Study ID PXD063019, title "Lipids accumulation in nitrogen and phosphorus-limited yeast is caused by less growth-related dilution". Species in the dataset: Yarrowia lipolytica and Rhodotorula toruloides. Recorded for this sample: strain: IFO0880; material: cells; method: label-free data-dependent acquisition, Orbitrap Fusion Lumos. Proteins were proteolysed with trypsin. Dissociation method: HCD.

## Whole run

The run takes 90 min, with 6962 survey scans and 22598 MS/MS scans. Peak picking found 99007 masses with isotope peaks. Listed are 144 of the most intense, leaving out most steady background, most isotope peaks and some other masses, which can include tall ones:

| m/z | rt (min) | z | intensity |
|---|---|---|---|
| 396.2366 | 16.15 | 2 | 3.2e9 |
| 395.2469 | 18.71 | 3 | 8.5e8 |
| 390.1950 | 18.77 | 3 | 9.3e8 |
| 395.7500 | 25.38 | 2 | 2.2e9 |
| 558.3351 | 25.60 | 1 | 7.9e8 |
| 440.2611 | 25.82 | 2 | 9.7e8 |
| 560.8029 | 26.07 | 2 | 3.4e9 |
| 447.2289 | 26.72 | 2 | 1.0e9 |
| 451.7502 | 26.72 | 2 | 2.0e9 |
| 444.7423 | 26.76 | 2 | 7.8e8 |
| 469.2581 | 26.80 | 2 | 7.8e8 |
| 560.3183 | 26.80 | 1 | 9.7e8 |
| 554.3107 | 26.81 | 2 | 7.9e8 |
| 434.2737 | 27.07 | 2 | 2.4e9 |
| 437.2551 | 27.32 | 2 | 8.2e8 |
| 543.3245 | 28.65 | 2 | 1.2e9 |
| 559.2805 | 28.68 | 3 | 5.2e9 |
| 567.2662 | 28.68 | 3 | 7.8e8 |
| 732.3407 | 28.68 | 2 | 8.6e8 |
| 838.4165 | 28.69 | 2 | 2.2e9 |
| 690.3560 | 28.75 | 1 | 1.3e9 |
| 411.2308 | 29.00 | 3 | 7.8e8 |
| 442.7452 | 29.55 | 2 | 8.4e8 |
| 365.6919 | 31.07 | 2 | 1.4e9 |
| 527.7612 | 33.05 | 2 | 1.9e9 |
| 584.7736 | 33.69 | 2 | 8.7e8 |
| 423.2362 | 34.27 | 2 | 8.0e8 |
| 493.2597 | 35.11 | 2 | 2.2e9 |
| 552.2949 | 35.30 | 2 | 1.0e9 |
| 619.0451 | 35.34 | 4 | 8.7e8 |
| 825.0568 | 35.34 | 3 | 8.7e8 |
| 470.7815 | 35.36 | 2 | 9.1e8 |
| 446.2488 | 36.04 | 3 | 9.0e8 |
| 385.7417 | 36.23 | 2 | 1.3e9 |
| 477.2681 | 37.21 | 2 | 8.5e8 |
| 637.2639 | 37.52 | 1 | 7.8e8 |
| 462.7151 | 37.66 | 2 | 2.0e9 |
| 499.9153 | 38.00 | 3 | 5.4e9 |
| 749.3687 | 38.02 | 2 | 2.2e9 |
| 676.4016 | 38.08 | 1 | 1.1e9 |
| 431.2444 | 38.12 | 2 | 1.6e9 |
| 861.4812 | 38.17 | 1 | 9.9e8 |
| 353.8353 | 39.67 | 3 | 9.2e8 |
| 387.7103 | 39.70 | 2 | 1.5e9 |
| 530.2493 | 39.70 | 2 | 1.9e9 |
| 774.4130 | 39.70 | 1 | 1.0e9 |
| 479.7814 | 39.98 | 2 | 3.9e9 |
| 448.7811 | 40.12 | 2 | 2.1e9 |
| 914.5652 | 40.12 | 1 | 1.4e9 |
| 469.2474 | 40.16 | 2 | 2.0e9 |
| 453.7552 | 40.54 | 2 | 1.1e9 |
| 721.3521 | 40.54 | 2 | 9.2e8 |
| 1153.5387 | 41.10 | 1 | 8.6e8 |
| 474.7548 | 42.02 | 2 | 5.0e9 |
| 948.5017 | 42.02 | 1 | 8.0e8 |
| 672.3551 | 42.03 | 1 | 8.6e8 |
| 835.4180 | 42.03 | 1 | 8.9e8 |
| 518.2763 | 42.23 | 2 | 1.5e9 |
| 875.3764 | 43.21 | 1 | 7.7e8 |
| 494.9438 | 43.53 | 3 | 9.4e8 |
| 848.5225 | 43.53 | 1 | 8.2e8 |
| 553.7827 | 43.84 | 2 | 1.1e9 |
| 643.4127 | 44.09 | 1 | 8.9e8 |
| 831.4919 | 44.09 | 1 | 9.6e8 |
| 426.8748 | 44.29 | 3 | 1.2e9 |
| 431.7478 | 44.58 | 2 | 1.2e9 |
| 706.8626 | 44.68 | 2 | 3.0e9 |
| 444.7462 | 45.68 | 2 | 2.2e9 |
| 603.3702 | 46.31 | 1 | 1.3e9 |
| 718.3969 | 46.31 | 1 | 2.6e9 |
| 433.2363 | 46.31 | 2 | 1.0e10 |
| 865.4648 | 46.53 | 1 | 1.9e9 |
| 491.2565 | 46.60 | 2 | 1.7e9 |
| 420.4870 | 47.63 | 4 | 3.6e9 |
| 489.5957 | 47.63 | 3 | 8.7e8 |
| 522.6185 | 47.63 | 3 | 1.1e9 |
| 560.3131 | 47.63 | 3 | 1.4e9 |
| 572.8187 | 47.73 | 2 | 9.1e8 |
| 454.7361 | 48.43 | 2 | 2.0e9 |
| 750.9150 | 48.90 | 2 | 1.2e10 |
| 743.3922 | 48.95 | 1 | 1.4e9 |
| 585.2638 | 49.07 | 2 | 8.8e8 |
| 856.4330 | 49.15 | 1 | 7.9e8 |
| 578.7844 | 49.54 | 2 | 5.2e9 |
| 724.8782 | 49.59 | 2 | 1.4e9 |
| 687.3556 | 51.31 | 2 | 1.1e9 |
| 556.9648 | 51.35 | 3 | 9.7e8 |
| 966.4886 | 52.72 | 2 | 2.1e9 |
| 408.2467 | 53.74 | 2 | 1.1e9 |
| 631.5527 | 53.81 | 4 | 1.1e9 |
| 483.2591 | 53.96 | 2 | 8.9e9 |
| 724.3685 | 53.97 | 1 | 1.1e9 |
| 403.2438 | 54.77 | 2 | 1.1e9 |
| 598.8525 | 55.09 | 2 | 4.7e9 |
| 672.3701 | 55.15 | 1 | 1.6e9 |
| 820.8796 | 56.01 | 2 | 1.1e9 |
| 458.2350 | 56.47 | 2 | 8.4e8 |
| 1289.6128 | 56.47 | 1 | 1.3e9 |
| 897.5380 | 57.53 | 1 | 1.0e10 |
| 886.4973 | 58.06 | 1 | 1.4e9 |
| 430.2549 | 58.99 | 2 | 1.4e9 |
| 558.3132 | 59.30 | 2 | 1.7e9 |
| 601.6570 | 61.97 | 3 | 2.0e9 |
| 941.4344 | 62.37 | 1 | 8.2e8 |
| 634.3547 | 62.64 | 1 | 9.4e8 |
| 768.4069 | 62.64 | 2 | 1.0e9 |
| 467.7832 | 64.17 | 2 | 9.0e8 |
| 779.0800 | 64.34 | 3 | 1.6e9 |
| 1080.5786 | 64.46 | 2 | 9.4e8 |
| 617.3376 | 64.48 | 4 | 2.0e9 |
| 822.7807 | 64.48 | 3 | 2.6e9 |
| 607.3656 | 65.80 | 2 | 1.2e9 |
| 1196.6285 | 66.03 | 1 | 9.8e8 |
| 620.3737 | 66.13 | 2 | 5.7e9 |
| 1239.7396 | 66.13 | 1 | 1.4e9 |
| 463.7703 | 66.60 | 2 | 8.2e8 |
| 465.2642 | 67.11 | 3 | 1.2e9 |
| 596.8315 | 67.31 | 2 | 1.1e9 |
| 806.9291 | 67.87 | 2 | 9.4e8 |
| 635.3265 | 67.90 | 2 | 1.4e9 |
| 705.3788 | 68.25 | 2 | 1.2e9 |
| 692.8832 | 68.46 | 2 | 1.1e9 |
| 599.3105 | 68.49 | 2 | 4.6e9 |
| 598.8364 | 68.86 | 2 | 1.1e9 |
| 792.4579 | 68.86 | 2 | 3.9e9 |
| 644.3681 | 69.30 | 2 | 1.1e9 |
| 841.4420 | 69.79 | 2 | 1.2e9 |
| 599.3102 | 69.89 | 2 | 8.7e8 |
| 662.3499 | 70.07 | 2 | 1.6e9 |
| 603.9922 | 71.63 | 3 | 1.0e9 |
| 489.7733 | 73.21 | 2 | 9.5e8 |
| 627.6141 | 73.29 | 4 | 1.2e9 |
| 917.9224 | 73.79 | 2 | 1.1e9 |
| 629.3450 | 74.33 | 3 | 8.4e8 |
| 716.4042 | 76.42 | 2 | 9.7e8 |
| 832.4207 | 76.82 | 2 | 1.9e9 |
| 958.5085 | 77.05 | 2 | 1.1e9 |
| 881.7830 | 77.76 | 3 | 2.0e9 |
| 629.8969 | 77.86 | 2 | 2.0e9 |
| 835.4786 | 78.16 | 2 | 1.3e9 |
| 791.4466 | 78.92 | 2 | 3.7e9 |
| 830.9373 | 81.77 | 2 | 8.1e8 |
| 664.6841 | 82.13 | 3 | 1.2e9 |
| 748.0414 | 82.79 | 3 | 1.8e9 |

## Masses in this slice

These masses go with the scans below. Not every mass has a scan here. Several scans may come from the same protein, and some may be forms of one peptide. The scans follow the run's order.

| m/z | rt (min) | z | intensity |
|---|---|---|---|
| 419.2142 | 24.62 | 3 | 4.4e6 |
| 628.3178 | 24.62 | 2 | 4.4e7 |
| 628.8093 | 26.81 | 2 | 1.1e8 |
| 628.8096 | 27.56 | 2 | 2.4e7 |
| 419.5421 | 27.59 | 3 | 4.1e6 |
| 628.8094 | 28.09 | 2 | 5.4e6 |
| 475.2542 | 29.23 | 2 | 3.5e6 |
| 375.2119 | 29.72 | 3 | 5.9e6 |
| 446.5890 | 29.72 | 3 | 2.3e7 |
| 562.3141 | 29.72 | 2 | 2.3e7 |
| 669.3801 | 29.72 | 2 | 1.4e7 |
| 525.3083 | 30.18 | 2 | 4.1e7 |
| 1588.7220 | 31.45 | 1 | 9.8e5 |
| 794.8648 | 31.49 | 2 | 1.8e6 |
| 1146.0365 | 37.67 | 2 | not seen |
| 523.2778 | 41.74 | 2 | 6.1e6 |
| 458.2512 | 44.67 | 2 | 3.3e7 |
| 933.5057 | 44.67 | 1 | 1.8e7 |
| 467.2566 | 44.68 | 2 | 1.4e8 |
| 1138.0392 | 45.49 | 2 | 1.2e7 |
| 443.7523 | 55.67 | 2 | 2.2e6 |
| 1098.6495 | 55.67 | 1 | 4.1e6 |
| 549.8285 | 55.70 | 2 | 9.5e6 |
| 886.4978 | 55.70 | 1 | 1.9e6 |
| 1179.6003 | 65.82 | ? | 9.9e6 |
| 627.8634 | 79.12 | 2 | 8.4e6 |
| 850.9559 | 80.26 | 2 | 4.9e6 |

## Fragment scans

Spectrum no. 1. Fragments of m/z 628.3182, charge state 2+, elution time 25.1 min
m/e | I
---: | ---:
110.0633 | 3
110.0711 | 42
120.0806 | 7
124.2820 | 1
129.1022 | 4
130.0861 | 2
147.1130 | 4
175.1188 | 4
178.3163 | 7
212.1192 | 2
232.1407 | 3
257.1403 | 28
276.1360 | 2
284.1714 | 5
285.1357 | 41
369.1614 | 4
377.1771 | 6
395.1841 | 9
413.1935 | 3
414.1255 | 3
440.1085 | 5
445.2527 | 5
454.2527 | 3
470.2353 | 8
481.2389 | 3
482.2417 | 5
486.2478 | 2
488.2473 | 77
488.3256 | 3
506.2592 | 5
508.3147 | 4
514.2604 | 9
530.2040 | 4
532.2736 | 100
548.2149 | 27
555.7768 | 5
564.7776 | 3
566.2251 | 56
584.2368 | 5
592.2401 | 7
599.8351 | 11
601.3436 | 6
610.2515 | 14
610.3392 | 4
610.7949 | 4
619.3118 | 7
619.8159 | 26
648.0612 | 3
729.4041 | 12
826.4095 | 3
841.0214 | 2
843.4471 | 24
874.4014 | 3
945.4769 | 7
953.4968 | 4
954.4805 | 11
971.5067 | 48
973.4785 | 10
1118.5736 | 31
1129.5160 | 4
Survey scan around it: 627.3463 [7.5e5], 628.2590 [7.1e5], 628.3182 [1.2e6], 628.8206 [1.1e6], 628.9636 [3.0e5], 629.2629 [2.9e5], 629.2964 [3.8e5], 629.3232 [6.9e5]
Ranked matches: {"HFQNGAGVNVGR": "99%"}
From: Aspartate-semialdehyde dehydrogenase (FGENESH: predicted gene_12.232, A0A0K3CSP2)
Marked peaks: [(175.1188, "y1"), (232.1407, "y2"), (445.2527, "y4"), (601.3436, "y6"), (729.4041, "y8"), (843.4471, "y9"), (971.5067, "y10"), (1118.5736, "y11"), (285.1357, "b2"), (413.1935, "b3"), (826.4095, "y9-NH3"), (954.4805, "y10-NH3"), (395.1841, "b3-H2O"), (257.1403, "a2"), (619.3118, "precursor-H2O 2+"), (276.1360, "internal FQ"), (110.0711, "Imm-H"), (120.0806, "Imm-F")]

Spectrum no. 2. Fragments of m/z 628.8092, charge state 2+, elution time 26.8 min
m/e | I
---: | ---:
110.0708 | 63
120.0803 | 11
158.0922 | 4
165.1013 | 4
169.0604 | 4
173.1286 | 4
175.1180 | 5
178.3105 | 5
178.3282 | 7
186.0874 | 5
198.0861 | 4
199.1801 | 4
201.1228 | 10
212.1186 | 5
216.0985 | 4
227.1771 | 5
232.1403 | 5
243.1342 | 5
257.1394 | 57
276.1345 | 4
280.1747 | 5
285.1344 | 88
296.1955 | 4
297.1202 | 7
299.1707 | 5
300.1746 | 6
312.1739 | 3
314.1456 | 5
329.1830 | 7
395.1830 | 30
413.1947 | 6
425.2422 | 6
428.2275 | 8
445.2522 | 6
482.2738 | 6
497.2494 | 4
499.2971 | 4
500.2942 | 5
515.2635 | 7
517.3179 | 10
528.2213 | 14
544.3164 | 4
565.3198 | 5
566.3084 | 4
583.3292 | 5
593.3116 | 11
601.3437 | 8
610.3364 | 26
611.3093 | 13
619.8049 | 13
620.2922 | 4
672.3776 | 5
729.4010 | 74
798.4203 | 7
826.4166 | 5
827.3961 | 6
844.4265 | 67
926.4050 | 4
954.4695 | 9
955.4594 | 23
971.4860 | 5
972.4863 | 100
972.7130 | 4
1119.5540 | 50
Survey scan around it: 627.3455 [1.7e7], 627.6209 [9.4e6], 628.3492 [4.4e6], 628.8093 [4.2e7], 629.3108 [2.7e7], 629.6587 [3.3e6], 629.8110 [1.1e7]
Relative to scan 1, the neutral mass is about 0.98 Da heavier. The peaks in common include that scan's b2, b3, y1, y2, y4, y6 and y8. Moved by the same mass: that scan's y9 to 844.4265, y10 to 972.4863, y11 to 1119.5540.
Ranked matches: {"HFQN(+0.98)GAGVNVGR": "99%"}
From: Aspartate-semialdehyde dehydrogenase (FGENESH: predicted gene_12.232, A0A0K3CSP2)
Marked peaks: [(175.1180, "y1"), (232.1403, "y2"), (445.2522, "y4"), (544.3164, "y5"), (601.3437, "y6"), (672.3776, "y7"), (729.4010, "y8"), (844.4265, "y9"), (972.4863, "y10"), (1119.5540, "y11"), (285.1344, "b2"), (413.1947, "b3"), (528.2213, "b4"), (926.4050, "b9"), (158.0922, "y1-NH3"), (428.2275, "y4-NH3"), (827.3961, "y9-NH3"), (955.4594, "y10-NH3"), (395.1830, "b3-H2O"), (257.1394, "a2"), (619.8049, "precursor-H2O 2+"), (620.2922, "precursor-NH3 2+"), (186.0874, "internal GAG"), (276.1345, "internal FQ"), (110.0708, "Imm-H"), (120.0803, "Imm-F")]

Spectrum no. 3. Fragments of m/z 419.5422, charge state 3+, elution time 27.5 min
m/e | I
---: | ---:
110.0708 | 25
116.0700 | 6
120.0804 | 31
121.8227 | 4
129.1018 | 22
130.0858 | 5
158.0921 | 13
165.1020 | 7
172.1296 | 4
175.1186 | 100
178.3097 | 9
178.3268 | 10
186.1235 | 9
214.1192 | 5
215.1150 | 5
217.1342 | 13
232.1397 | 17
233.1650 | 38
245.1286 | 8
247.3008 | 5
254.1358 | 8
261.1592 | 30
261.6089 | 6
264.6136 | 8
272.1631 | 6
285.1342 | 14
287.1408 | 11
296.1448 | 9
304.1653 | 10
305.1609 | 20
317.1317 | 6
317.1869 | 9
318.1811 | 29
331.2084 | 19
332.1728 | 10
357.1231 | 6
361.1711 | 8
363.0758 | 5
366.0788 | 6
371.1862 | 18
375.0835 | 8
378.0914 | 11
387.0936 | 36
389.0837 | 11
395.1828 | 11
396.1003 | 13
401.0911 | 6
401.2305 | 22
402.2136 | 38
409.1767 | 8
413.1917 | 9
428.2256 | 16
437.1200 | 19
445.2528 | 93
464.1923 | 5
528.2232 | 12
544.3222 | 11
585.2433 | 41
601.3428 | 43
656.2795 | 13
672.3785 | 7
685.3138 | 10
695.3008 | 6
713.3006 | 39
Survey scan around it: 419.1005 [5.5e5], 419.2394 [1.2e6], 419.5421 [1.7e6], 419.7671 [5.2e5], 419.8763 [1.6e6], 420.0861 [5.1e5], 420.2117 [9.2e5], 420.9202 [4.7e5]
Same neutral mass as scan 2, in a different charge state. Recurring here: that scan's b3, b4, y1, y2, y4, y5, y6 and y7.
Ranked matches: {"HFQN(+0.98)GAGVNVGR": "98%"}
From: Aspartate-semialdehyde dehydrogenase (FGENESH: predicted gene_12.232, A0A0K3CSP2)
Marked peaks: [(175.1186, "y1"), (232.1397, "y2"), (331.2084, "y3"), (445.2528, "y4"), (544.3222, "y5"), (601.3428, "y6"), (672.3785, "y7"), (285.1342, "b2"), (413.1917, "b3"), (528.2232, "b4"), (264.6136, "b4 2+"), (585.2433, "b5"), (656.2795, "b6"), (713.3006, "b7"), (158.0921, "y1-NH3"), (215.1150, "y2-NH3"), (428.2256, "y4-NH3"), (395.1828, "b3-H2O"), (186.1235, "internal VN-CO"), (214.1192, "internal VN"), (110.0708, "Imm-H"), (120.0804, "Imm-F")]

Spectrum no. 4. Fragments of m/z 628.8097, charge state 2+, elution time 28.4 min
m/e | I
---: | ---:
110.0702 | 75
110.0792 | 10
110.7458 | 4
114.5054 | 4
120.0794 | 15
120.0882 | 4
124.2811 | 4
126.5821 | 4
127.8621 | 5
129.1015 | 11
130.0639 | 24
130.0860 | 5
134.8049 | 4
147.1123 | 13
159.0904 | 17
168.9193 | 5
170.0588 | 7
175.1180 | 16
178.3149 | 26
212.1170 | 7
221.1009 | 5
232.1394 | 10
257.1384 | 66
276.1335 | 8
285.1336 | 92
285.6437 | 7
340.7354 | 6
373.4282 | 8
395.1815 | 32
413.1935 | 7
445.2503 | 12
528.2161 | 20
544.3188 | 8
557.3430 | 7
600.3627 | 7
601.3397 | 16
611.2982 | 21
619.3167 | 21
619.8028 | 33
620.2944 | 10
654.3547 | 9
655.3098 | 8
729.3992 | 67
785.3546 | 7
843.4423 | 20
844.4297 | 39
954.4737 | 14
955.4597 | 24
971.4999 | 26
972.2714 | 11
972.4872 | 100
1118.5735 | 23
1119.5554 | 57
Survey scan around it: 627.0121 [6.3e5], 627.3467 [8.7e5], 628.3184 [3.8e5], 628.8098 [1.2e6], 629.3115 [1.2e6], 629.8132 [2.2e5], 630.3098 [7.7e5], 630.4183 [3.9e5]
Same neutral mass as scan 3, at another charge. The peaks in common include that scan's b2, b3, b4, y1, y2, y4, y5 and y6.
Ranked matches: {"HFQN(+0.98)GAGVNVGR": "99%"}
From: Aspartate-semialdehyde dehydrogenase (FGENESH: predicted gene_12.232, A0A0K3CSP2)
Marked peaks: [(175.1180, "y1"), (232.1394, "y2"), (445.2503, "y4"), (544.3188, "y5"), (601.3397, "y6"), (729.3992, "y8"), (844.4297, "y9"), (972.4872, "y10"), (1119.5554, "y11"), (285.1336, "b2"), (413.1935, "b3"), (528.2161, "b4"), (955.4597, "y10-NH3"), (395.1815, "b3-H2O"), (257.1384, "a2"), (619.8028, "precursor-H2O 2+"), (620.2944, "precursor-NH3 2+"), (276.1335, "internal FQ"), (110.0702, "Imm-H"), (120.0794, "Imm-F")]

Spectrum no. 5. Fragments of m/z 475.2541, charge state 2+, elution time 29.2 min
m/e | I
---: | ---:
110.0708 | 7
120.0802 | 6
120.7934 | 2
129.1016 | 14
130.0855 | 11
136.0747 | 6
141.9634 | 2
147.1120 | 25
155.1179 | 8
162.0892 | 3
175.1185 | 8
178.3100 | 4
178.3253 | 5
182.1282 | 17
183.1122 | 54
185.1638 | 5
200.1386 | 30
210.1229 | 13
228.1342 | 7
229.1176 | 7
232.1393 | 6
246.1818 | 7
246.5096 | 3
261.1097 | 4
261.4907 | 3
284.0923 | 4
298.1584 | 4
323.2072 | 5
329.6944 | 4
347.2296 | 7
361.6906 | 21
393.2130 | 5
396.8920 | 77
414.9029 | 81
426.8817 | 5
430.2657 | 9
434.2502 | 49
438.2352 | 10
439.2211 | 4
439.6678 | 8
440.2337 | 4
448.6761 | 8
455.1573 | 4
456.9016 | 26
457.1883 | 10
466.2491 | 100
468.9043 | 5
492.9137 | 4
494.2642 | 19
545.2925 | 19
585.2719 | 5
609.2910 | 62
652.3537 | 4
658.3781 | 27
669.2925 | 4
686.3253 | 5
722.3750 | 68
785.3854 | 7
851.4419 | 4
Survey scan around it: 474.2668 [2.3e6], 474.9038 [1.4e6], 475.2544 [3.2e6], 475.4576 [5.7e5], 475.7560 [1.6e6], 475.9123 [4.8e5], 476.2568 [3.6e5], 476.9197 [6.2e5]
Ranked matches: {"QVLDM(+15.99)TVK": "99%"}
From: Aspartate-semialdehyde dehydrogenase (FGENESH: predicted gene_12.232, A0A0K3CSP2)
Marked peaks: [(147.1120, "y1"), (246.1818, "y2"), (347.2296, "y3"), (494.2642, "y4"), (609.2910, "y5"), (722.3750, "y6"), (361.6906, "y6 2+"), (228.1342, "b2"), (129.1016, "y1-H2O"), (130.0855, "y1-NH3"), (430.2657, "y4-CH4SO"), (545.2925, "y5-CH4SO"), (658.3781, "y6-CH4SO"), (329.6944, "y6-CH4SO 2+"), (210.1229, "b2-H2O"), (323.2072, "b3-H2O"), (438.2352, "b4-H2O"), (439.2211, "b4-NH3"), (585.2719, "b5-H2O"), (785.3854, "b7-H2O"), (200.1386, "a2"), (466.2491, "precursor-H2O 2+"), (229.1176, "internal LD")]

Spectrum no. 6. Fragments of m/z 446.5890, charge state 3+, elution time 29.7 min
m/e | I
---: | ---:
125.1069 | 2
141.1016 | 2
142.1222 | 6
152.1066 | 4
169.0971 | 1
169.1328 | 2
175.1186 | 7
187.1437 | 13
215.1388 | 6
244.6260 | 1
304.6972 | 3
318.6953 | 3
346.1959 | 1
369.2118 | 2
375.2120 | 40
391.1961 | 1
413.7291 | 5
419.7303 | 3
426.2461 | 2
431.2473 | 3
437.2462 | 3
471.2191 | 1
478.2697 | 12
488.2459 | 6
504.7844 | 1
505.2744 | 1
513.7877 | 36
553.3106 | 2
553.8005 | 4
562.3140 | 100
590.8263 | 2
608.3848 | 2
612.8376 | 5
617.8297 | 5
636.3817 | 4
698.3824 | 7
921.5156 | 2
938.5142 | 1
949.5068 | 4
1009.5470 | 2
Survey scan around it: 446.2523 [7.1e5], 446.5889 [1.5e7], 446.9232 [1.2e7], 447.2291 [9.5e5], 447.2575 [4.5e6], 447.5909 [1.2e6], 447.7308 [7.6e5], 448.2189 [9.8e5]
Ranked matches: {"LTPATRPIPSER": "99%"}
From: protein kinase C (FGENESH: predicted gene_14.205, A0A0K3CMC6)
Marked peaks: [(175.1186, "y1"), (391.1961, "y3"), (488.2459, "y4"), (244.6260, "y4 2+"), (698.3824, "y6"), (478.2697, "y8 2+"), (513.7877, "y9 2+"), (562.3140, "y10 2+"), (375.2120, "y10 3+"), (612.8376, "y11 2+"), (215.1388, "b2"), (471.2191, "y4-NH3"), (1009.5470, "y9-NH3"), (504.7844, "y9-H2O 2+"), (505.2744, "y9-NH3 2+"), (553.3106, "y10-H2O 2+"), (553.8005, "y10-NH3 2+"), (187.1437, "a2"), (141.1016, "internal PA-CO"), (169.0971, "internal PA"), (426.2461, "internal PATR"), (636.3817, "internal PATRPI")]

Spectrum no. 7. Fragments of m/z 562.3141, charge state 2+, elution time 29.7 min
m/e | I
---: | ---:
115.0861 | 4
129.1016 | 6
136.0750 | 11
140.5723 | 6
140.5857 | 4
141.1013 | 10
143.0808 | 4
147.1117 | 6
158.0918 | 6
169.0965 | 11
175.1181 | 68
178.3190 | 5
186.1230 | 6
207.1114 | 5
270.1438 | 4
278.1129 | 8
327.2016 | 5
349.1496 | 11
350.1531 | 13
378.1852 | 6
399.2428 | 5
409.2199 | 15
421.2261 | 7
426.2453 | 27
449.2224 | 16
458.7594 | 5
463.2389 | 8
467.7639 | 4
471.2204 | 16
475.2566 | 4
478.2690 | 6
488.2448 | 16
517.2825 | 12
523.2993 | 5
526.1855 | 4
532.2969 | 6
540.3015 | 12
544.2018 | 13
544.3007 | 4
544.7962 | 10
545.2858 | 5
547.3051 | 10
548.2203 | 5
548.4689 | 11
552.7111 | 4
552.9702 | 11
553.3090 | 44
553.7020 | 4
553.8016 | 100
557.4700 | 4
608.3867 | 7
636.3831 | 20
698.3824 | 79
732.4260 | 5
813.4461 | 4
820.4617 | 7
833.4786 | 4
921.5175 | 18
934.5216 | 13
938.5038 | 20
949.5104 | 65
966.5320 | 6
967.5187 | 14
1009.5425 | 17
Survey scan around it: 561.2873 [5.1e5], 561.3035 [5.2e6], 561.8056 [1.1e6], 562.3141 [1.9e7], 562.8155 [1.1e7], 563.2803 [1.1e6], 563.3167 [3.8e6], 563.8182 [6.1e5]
Relative to scan 6, the neutral mass is about 214.13 Da lighter. The two peak together, so the shorter may have broken off the longer in the ion source. The peaks in common include scan 6's y1, y4, y6 and y8 2+.
Ranked matches: {"PATRPIPSER": "99%"}
From: protein kinase C (FGENESH: predicted gene_14.205, A0A0K3CMC6)
Marked peaks: [(175.1181, "y1"), (488.2448, "y4"), (698.3824, "y6"), (478.2690, "y8 2+"), (169.0965, "b2"), (270.1438, "b3"), (426.2453, "b4"), (523.2993, "b5"), (636.3831, "b6"), (820.4617, "b8"), (949.5104, "b9"), (475.2566, "b9 2+"), (158.0918, "y1-NH3"), (471.2204, "y4-NH3"), (938.5038, "y8-NH3"), (1009.5425, "y9-NH3"), (409.2199, "b4-NH3"), (141.1013, "a2"), (608.3867, "a6"), (921.5175, "a9"), (553.3090, "precursor-H2O 2+"), (553.8016, "precursor-NH3 2+")]

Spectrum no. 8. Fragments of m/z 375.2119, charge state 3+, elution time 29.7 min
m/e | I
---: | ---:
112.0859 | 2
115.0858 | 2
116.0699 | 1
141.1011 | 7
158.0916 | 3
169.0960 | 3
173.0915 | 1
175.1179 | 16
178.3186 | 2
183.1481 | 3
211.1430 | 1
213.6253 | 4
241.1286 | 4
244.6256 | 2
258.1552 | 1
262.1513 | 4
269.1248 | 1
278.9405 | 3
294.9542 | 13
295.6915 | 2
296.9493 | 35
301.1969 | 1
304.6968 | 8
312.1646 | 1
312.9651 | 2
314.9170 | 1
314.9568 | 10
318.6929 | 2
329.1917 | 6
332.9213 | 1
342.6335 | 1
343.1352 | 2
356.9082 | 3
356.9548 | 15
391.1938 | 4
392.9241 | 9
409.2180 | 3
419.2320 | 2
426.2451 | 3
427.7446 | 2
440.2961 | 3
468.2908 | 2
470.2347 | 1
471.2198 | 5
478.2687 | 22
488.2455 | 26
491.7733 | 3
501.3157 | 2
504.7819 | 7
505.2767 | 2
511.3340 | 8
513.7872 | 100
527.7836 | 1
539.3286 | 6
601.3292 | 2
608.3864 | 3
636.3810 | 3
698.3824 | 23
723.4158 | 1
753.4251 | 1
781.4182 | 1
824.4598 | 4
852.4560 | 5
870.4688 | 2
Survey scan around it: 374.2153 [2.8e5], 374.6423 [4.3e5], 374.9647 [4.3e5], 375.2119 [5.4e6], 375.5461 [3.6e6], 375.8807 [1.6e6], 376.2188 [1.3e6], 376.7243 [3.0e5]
Same neutral mass as scan 7, at another charge and at about the same time. Shared peaks include scan 7's b2, b4, b6, y1, y4, y6 and y8 2+.
Ranked matches: {"PATRPIPSER": "99%"}
From: protein kinase C (FGENESH: predicted gene_14.205, A0A0K3CMC6)
Marked peaks: [(175.1179, "y1"), (391.1938, "y3"), (488.2455, "y4"), (244.6256, "y4 2+"), (601.3292, "y5"), (698.3824, "y6"), (427.7446, "y7 2+"), (478.2687, "y8 2+"), (513.7872, "y9 2+"), (169.0960, "b2"), (426.2451, "b4"), (213.6253, "b4 2+"), (262.1513, "b5 2+"), (636.3810, "b6"), (318.6929, "b6 2+"), (158.0916, "y1-NH3"), (470.2347, "y4-H2O"), (471.2198, "y4-NH3"), (419.2320, "y7-NH3 2+"), (504.7819, "y9-H2O 2+"), (505.2767, "y9-NH3 2+"), (409.2180, "b4-NH3"), (141.1011, "a2"), (608.3864, "a6"), (173.0915, "internal AT"), (183.1481, "internal PI-CO"), (211.1430, "internal PI"), (258.1552, "internal TR"), (329.1917, "internal ATR"), (468.2908, "internal TRPI"), (112.0859, "Imm-R-NH3")]

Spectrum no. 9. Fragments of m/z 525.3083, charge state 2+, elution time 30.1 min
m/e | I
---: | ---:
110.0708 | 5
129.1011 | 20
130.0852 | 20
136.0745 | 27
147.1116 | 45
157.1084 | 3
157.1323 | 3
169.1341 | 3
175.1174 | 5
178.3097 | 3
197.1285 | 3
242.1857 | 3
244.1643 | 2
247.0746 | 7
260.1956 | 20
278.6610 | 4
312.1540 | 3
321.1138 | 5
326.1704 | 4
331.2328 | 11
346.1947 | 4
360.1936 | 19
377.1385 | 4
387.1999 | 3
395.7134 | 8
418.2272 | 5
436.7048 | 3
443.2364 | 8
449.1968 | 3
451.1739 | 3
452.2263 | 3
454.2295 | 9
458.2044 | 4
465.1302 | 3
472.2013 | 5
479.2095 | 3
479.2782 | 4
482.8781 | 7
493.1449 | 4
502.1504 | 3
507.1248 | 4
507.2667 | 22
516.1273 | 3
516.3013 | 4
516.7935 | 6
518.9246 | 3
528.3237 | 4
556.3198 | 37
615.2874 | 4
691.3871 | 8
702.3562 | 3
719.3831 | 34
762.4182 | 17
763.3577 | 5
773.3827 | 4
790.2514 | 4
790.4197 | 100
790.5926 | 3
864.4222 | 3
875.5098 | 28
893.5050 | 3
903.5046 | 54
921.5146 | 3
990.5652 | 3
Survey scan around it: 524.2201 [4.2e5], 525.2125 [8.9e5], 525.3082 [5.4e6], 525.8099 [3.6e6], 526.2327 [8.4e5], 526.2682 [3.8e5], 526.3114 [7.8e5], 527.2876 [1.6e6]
Ranked matches: {"RSAQLYAIK": "90%"}
From: protein kinase C (FGENESH: predicted gene_14.205, A0A0K3CMC6)
Marked peaks: [(147.1116, "y1"), (260.1956, "y2"), (331.2328, "y3"), (893.5050, "y8"), (443.2364, "b4"), (556.3198, "b5"), (278.6610, "b5 2+"), (719.3831, "b6"), (360.1936, "b6 2+"), (790.4197, "b7"), (395.7134, "b7 2+"), (903.5046, "b8"), (129.1011, "y1-H2O"), (130.0852, "y1-NH3"), (242.1857, "y2-H2O"), (875.5098, "y8-H2O"), (702.3562, "b6-NH3"), (773.3827, "b7-NH3"), (387.1999, "b7-NH3 2+"), (528.3237, "a5"), (691.3871, "a6"), (516.3013, "precursor-H2O 2+"), (516.7935, "precursor-NH3 2+"), (136.0745, "Imm-Y")]

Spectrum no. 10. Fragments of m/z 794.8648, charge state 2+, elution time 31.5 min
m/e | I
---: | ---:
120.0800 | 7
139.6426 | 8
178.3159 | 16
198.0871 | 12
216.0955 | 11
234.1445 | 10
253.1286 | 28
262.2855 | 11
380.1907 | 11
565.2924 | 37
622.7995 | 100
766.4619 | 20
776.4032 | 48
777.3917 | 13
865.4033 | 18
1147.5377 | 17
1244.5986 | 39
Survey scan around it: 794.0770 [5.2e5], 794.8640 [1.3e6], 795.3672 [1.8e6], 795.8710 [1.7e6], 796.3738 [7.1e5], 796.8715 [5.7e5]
Ranked matches: {"(+42.01)-SSQPPANPGGADYASK": "90%"}
From: a variant or close relative of protein kinase C (FGENESH: predicted gene_14.205, A0A0K3CMC6)
Marked peaks: [(234.1445, "y2"), (865.4033, "y9"), (1147.5377, "y12"), (1244.5986, "y13"), (622.7995, "y13 2+"), (380.1907, "internal PPAN")]

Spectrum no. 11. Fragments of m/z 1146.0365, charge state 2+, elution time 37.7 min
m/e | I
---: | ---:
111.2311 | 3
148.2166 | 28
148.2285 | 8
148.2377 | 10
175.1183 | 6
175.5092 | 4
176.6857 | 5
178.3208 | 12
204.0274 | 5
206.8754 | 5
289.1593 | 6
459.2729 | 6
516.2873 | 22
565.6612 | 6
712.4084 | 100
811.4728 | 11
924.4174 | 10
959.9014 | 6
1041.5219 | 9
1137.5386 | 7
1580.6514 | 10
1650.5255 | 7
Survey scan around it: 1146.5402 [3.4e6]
Ranked matches: {"VTQGSGGSGSSAQM(+15.99)NDVPVGGLNR": "90%"}
From: protein kinase C (FGENESH: predicted gene_14.205, A0A0K3CMC6)
Marked peaks: [(175.1183, "y1"), (289.1593, "y2"), (459.2729, "y4"), (516.2873, "y5"), (712.4084, "y7"), (811.4728, "y8")]

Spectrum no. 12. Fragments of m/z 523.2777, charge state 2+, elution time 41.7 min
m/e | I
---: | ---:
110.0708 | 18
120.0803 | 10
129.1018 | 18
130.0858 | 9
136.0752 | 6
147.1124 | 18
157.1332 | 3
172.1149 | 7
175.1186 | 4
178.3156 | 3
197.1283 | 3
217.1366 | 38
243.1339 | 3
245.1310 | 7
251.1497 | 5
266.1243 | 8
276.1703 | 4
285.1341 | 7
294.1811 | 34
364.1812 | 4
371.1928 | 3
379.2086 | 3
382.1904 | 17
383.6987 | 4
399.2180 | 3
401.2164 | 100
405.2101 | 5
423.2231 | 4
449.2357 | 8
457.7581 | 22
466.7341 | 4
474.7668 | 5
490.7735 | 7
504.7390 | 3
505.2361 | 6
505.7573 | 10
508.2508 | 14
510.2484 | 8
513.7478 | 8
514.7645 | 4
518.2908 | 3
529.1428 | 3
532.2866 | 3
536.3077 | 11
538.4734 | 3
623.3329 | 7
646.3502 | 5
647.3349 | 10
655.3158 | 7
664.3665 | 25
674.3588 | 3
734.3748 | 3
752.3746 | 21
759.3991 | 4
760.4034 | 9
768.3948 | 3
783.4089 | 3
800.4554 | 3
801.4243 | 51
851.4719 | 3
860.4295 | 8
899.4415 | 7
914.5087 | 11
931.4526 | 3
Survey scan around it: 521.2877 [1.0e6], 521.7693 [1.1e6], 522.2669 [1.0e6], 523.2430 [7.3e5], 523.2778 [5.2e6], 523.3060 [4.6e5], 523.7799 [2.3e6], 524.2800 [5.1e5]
Ranked matches: {"MLHQLEFK": "99%"}
From: protein kinase C (FGENESH: predicted gene_14.205, A0A0K3CMC6)
Marked peaks: [(147.1124, "y1"), (294.1811, "y2"), (423.2231, "y3"), (536.3077, "y4"), (664.3665, "y5"), (801.4243, "y6"), (401.2164, "y6 2+"), (914.5087, "y7"), (457.7581, "y7 2+"), (245.1310, "b2"), (382.1904, "b3"), (510.2484, "b4"), (623.3329, "b5"), (752.3746, "b6"), (899.4415, "b7"), (129.1018, "y1-H2O"), (130.0858, "y1-NH3"), (276.1703, "y2-H2O"), (405.2101, "y3-H2O"), (646.3502, "y5-H2O"), (647.3349, "y5-NH3"), (783.4089, "y6-H2O"), (364.1812, "b3-H2O"), (217.1366, "a2"), (514.7645, "precursor-NH3 2+"), (243.1339, "internal LE"), (251.1497, "internal LH"), (266.1243, "internal HQ"), (371.1928, "internal QLE"), (379.2086, "internal LHQ"), (508.2508, "internal HQLE"), (110.0708, "Imm-H"), (120.0803, "Imm-F")]

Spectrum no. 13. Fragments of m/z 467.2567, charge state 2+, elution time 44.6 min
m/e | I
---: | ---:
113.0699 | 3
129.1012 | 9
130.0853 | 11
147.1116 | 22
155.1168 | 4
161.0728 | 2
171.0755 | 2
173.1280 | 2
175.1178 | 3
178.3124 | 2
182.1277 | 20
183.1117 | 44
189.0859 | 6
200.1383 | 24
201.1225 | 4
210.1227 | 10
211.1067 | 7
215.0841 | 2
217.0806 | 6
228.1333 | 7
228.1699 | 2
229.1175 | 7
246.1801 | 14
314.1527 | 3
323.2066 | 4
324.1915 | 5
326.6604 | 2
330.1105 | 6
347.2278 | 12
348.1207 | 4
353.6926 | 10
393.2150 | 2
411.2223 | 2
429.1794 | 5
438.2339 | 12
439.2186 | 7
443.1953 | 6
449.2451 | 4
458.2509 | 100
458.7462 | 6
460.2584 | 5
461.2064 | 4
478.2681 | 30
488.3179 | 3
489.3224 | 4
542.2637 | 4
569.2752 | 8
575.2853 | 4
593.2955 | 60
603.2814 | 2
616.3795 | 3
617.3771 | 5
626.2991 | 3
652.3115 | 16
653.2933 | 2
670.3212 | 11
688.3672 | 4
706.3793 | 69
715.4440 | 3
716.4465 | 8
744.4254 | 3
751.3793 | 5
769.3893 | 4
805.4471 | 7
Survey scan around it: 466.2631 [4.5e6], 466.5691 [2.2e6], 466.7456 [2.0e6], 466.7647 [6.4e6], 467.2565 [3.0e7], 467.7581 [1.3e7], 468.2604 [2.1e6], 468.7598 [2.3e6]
Relative to scan 5, the neutral mass is about 15.99 Da lighter. Shared peaks include scan 5's b2, y1, y2 and y3. Moved by the same mass, divided by the ion's charge: that scan's y4 to 478.2681, y5 to 593.2955, y6 to 706.3793, y6 2+ to 353.6926.
Ranked matches: {"QVLDMTVK": "99%"}
From: Aspartate-semialdehyde dehydrogenase (FGENESH: predicted gene_12.232, A0A0K3CSP2)
Marked peaks: [(147.1116, "y1"), (246.1801, "y2"), (347.2278, "y3"), (478.2681, "y4"), (593.2955, "y5"), (706.3793, "y6"), (353.6926, "y6 2+"), (805.4471, "y7"), (228.1333, "b2"), (129.1012, "y1-H2O"), (130.0853, "y1-NH3"), (228.1699, "y2-H2O"), (460.2584, "y4-H2O"), (575.2853, "y5-H2O"), (688.3672, "y6-H2O"), (210.1227, "b2-H2O"), (211.1067, "b2-NH3"), (323.2066, "b3-H2O"), (324.1915, "b3-NH3"), (438.2339, "b4-H2O"), (439.2186, "b4-NH3"), (569.2752, "b5-H2O"), (670.3212, "b6-H2O"), (769.3893, "b7-H2O"), (200.1383, "a2"), (458.2509, "precursor-H2O 2+"), (458.7462, "precursor-NH3 2+"), (173.1280, "internal TV-CO"), (183.1117, "internal TV-H2O"), (201.1225, "internal TV"), (229.1175, "internal LD"), (330.1105, "internal DMT-H2O"), (348.1207, "internal DMT"), (461.2064, "internal LDMT")]

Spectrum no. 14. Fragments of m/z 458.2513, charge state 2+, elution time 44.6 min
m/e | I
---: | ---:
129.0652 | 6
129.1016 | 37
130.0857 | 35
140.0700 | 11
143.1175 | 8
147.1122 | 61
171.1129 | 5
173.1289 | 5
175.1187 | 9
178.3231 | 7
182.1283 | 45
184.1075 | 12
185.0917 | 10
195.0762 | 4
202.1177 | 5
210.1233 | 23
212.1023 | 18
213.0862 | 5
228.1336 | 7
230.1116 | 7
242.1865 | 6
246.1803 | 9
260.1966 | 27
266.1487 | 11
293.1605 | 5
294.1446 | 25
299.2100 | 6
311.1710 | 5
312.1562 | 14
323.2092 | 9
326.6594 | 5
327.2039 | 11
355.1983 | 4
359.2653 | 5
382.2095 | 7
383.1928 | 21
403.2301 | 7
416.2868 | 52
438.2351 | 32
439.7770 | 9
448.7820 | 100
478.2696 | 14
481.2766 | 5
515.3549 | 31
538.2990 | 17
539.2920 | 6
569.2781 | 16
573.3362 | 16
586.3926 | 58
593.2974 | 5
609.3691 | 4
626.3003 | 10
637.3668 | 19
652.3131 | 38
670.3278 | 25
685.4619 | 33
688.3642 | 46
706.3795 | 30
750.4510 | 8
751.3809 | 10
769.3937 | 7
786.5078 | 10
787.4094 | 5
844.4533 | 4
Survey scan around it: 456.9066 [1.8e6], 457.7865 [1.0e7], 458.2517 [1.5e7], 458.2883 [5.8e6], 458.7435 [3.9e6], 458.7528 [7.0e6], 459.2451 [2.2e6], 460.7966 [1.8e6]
Ranked matches: unidentified

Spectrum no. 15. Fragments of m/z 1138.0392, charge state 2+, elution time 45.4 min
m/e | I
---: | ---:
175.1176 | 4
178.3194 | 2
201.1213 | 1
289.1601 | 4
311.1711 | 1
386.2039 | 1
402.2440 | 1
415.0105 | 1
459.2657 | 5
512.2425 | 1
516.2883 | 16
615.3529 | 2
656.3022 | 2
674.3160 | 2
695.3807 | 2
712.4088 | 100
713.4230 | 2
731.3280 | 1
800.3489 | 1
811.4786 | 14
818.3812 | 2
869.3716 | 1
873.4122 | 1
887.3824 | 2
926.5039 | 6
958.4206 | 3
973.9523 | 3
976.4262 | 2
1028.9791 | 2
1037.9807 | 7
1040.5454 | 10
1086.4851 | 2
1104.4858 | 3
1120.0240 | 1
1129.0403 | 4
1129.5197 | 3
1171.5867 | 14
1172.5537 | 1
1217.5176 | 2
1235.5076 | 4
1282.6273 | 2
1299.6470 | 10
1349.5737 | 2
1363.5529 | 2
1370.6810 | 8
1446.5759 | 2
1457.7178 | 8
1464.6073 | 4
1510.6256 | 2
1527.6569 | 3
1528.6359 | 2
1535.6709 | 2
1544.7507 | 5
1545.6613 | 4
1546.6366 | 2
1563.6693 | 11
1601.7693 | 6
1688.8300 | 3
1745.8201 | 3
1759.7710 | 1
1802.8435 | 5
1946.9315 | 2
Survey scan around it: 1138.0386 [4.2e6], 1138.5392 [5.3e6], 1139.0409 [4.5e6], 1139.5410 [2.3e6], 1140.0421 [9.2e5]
Against scan 11, the neutral mass is about 15.99 Da lighter. Recurring here: scan 11's y1, y2, y4, y5, y7 and y8.
Ranked matches: {"VTQGSGGSGSSAQMNDVPVGGLNR": "99%"}
From: protein kinase C (FGENESH: predicted gene_14.205, A0A0K3CMC6)
Marked peaks: [(175.1176, "y1"), (289.1601, "y2"), (402.2440, "y3"), (459.2657, "y4"), (516.2883, "y5"), (615.3529, "y6"), (712.4088, "y7"), (811.4786, "y8"), (926.5039, "y9"), (1040.5454, "y10"), (1171.5867, "y11"), (1299.6470, "y12"), (1370.6810, "y13"), (1457.7178, "y14"), (1544.7507, "y15"), (1601.7693, "y16"), (1745.8201, "y18"), (873.4122, "y18 2+"), (1802.8435, "y19"), (973.9523, "y21 2+"), (1037.9807, "y22 2+"), (201.1213, "b2"), (386.2039, "b4"), (674.3160, "b8"), (731.3280, "b9"), (976.4262, "b12"), (1104.4858, "b13"), (1349.5737, "b15"), (1464.6073, "b16"), (1563.6693, "b17"), (1759.7710, "b19"), (695.3807, "y7-NH3"), (1282.6273, "y12-NH3"), (1028.9791, "y22-H2O 2+"), (311.1711, "b3-H2O"), (512.2425, "b6-H2O"), (656.3022, "b8-H2O"), (800.3489, "b10-H2O"), (887.3824, "b11-H2O"), (958.4206, "b12-H2O"), (1086.4851, "b13-H2O"), (1217.5176, "b14-H2O"), (1446.5759, "b16-H2O"), (1545.6613, "b17-H2O"), (1546.6366, "b17-NH3"), (1535.6709, "a17"), (1129.0403, "precursor-H2O 2+"), (1129.5197, "precursor-NH3 2+")]

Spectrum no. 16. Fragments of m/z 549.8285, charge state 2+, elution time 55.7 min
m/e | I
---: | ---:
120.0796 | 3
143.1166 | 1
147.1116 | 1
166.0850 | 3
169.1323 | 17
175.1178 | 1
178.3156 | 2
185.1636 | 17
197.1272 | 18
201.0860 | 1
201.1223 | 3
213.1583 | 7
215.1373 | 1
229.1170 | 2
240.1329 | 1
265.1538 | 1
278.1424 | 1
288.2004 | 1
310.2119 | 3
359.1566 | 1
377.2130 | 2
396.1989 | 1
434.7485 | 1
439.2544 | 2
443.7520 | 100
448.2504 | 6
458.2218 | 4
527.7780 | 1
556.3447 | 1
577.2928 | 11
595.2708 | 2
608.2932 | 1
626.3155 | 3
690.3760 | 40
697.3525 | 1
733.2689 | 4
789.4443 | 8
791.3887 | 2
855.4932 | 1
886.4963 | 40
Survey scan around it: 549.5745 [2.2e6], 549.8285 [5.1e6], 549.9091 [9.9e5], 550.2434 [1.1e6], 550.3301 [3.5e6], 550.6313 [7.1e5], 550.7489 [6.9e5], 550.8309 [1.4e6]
Ranked matches: {"LVPVLEATTR": "99%"}
From: BY PROTMAP: gi|472581879|gb|EMS19594.1| checkpoint serine/threonine-protein kinase [Rhodosporidium toruloides NP11] gi|647402867|emb|CDR49069.1| RHTO0S22e02476g1_1 [Rhodosporidium toruloides] (FGENESH: predicted gene_15.116, A0A0K3CMT0)
Marked peaks: [(175.1178, "y1"), (377.2130, "y3"), (448.2504, "y4"), (577.2928, "y5"), (690.3760, "y6"), (789.4443, "y7"), (886.4963, "y8"), (443.7520, "y8 2+"), (213.1583, "b2"), (310.2119, "b3"), (434.7485, "y8-H2O 2+"), (185.1636, "a2"), (169.1323, "internal VP-CO"), (197.1272, "internal VP"), (201.0860, "internal EA"), (439.2544, "internal PVLE")]

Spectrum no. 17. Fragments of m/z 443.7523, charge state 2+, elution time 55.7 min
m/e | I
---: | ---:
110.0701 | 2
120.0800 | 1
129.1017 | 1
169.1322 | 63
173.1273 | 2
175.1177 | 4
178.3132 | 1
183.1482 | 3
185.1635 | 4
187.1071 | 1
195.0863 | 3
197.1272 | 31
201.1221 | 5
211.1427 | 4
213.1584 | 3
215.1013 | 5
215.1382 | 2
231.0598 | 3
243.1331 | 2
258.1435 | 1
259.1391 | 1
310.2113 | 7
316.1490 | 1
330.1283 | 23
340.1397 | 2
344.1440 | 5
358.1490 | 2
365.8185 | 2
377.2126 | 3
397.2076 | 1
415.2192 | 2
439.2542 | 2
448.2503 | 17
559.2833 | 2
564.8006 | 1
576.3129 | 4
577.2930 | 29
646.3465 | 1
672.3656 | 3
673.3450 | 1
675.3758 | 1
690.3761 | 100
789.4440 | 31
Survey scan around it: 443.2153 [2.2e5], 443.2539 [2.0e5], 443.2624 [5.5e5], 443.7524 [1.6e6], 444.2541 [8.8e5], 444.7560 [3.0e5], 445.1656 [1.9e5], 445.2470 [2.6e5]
Against scan 16, this peptide measures about 212.15 Da lighter. Recurring here: scan 16's y1, y3, y4, y5, y6 and y7.
Ranked matches: {"PVLEATTR": "99%"}
From: BY PROTMAP: gi|472581879|gb|EMS19594.1| checkpoint serine/threonine-protein kinase [Rhodosporidium toruloides NP11] gi|647402867|emb|CDR49069.1| RHTO0S22e02476g1_1 [Rhodosporidium toruloides] (FGENESH: predicted gene_15.116, A0A0K3CMT0)
Marked peaks: [(175.1177, "y1"), (377.2126, "y3"), (448.2503, "y4"), (577.2930, "y5"), (690.3761, "y6"), (789.4440, "y7"), (197.1272, "b2"), (310.2113, "b3"), (439.2542, "b4"), (259.1391, "y2-NH3"), (559.2833, "y5-H2O"), (672.3656, "y6-H2O"), (673.3450, "y6-NH3"), (169.1322, "a2"), (185.1635, "internal VL-CO"), (213.1584, "internal VL"), (215.1382, "internal LE-CO"), (243.1331, "internal LE"), (415.2192, "internal LEAT")]

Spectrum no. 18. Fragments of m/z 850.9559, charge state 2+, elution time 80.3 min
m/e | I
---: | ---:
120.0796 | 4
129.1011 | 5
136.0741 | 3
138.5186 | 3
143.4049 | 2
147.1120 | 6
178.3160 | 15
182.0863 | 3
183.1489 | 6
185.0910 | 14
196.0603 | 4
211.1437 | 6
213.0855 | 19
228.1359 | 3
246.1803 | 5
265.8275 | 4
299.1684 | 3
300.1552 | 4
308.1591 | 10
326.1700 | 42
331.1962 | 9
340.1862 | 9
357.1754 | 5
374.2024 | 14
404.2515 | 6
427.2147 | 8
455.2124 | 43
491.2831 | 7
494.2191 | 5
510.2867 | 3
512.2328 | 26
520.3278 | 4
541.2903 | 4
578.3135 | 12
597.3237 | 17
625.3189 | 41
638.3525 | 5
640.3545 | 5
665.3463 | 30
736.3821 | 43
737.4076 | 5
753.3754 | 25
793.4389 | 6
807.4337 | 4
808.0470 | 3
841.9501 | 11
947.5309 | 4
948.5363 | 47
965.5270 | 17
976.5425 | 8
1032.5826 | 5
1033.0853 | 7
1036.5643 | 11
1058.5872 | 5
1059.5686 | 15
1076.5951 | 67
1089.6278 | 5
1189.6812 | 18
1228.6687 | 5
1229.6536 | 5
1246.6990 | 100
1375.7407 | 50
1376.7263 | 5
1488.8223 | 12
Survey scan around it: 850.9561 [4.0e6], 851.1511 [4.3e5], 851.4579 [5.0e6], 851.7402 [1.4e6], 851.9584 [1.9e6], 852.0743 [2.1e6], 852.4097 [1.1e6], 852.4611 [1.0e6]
Ranked matches: {"DPLEGLQVLASSSSAVK": "99%"}
From: BY PROTMAP: gi|472581879|gb|EMS19594.1| checkpoint serine/threonine-protein kinase [Rhodosporidium toruloides NP11] gi|647402867|emb|CDR49069.1| RHTO0S22e02476g1_1 [Rhodosporidium toruloides] (FGENESH: predicted gene_15.116, A0A0K3CMT0)
Marked peaks: [(147.1120, "y1"), (246.1803, "y2"), (404.2515, "y4"), (491.2831, "y5"), (578.3135, "y6"), (665.3463, "y7"), (736.3821, "y8"), (948.5363, "y10"), (1076.5951, "y11"), (1189.6812, "y12"), (1246.6990, "y13"), (1375.7407, "y14"), (1488.8223, "y15"), (793.4389, "y16 2+"), (213.0855, "b2"), (326.1700, "b3"), (455.2124, "b4"), (512.2328, "b5"), (625.3189, "b6"), (753.3754, "b7"), (965.5270, "b9"), (1036.5643, "b10"), (129.1011, "y1-H2O"), (1058.5872, "y11-H2O"), (1059.5686, "y11-NH3"), (308.1591, "b3-H2O"), (494.2191, "b5-H2O"), (185.0910, "a2"), (427.2147, "a4"), (597.3237, "a6"), (841.9501, "precursor-H2O 2+"), (183.1489, "internal PL-CO"), (211.1437, "internal PL"), (228.1359, "internal QV"), (299.1684, "internal GLQ"), (300.1552, "internal LEG"), (340.1862, "internal PLE"), (638.3525, "internal PLEGLQ")]

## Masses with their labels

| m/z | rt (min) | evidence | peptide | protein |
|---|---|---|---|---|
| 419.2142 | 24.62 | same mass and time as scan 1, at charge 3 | HFQNGAGVNVGR | Aspartate-semialdehyde dehydrogenase (A0A0K3CSP2) |
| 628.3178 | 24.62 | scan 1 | HFQNGAGVNVGR | Aspartate-semialdehyde dehydrogenase (A0A0K3CSP2) |
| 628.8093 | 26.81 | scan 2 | HFQN(+0.98)GAGVNVGR | Aspartate-semialdehyde dehydrogenase (A0A0K3CSP2) |
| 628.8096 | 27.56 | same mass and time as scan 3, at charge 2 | HFQN(+0.98)GAGVNVGR | Aspartate-semialdehyde dehydrogenase (A0A0K3CSP2) |
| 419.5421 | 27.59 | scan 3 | HFQN(+0.98)GAGVNVGR | Aspartate-semialdehyde dehydrogenase (A0A0K3CSP2) |
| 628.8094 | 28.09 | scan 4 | HFQN(+0.98)GAGVNVGR | Aspartate-semialdehyde dehydrogenase (A0A0K3CSP2) |
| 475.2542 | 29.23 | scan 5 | QVLDM(+15.99)TVK | Aspartate-semialdehyde dehydrogenase (A0A0K3CSP2) |
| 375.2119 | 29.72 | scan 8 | PATRPIPSER | protein kinase C (A0A0K3CMC6) |
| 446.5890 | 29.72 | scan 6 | LTPATRPIPSER | protein kinase C (A0A0K3CMC6) |
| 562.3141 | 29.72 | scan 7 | PATRPIPSER | protein kinase C (A0A0K3CMC6) |
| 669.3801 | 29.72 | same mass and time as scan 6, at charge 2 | LTPATRPIPSER | protein kinase C (A0A0K3CMC6) |
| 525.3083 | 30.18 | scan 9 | RSAQLYAIK | protein kinase C (A0A0K3CMC6) |
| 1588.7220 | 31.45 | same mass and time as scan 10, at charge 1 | (+42.01)-SSQPPANPGGADYASK | a variant or close relative of protein kinase C (A0A0K3CMC6) |
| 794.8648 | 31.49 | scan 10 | (+42.01)-SSQPPANPGGADYASK | a variant or close relative of protein kinase C (A0A0K3CMC6) |
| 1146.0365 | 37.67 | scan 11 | VTQGSGGSGSSAQM(+15.99)NDVPVGGLNR | protein kinase C (A0A0K3CMC6) |
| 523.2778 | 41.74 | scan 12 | MLHQLEFK | protein kinase C (A0A0K3CMC6) |
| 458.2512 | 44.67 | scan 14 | unlabelled | - |
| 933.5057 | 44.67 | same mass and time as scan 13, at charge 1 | QVLDMTVK | Aspartate-semialdehyde dehydrogenase (A0A0K3CSP2) |
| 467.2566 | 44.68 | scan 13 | QVLDMTVK | Aspartate-semialdehyde dehydrogenase (A0A0K3CSP2) |
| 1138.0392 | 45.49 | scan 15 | VTQGSGGSGSSAQMNDVPVGGLNR | protein kinase C (A0A0K3CMC6) |
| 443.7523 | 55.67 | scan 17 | PVLEATTR | BY PROTMAP: gi|472581879|gb|EMS19594.1| checkpoint serine/threonine-protein kinase [Rhodosporidium toruloides NP11] gi|647402867|emb|CDR49069.1| RHTO0S22e02476g1_1 [Rhodosporidium toruloides] (A0A0K3CMT0) |
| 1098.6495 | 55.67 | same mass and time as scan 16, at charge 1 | LVPVLEATTR | BY PROTMAP: gi|472581879|gb|EMS19594.1| checkpoint serine/threonine-protein kinase [Rhodosporidium toruloides NP11] gi|647402867|emb|CDR49069.1| RHTO0S22e02476g1_1 [Rhodosporidium toruloides] (A0A0K3CMT0) |
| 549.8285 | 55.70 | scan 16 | LVPVLEATTR | BY PROTMAP: gi|472581879|gb|EMS19594.1| checkpoint serine/threonine-protein kinase [Rhodosporidium toruloides NP11] gi|647402867|emb|CDR49069.1| RHTO0S22e02476g1_1 [Rhodosporidium toruloides] (A0A0K3CMT0) |
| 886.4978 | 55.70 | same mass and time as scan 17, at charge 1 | PVLEATTR | BY PROTMAP: gi|472581879|gb|EMS19594.1| checkpoint serine/threonine-protein kinase [Rhodosporidium toruloides NP11] gi|647402867|emb|CDR49069.1| RHTO0S22e02476g1_1 [Rhodosporidium toruloides] (A0A0K3CMT0) |
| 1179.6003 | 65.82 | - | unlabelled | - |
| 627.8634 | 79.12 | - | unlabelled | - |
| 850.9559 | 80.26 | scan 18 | DPLEGLQVLASSSSAVK | BY PROTMAP: gi|472581879|gb|EMS19594.1| checkpoint serine/threonine-protein kinase [Rhodosporidium toruloides NP11] gi|647402867|emb|CDR49069.1| RHTO0S22e02476g1_1 [Rhodosporidium toruloides] (A0A0K3CMT0) |

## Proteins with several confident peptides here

- Scans 1, 2, 3, 4, 5 and 13: 2 peptides of Aspartate-semialdehyde dehydrogenase (FGENESH: predicted gene_12.232, A0A0K3CSP2). These scans cover residues 64-71 and 313-324 of its 363 residues.
- Scans 6, 7, 8, 9, 10, 11, 12 and 15: 6 peptides of protein kinase C (FGENESH: predicted gene_14.205, A0A0K3CMC6) or of its close relatives.
- Scans 16, 17 and 18: 3 peptides of BY PROTMAP: gi|472581879|gb|EMS19594.1| checkpoint serine/threonine-protein kinase [Rhodosporidium toruloides NP11] gi|647402867|emb|CDR49069.1| RHTO0S22e02476g1_1 [Rhodosporidium toruloides] (FGENESH: predicted gene_15.116, A0A0K3CMT0). These scans cover residues 124-133 and 385-401 of its 1501 residues.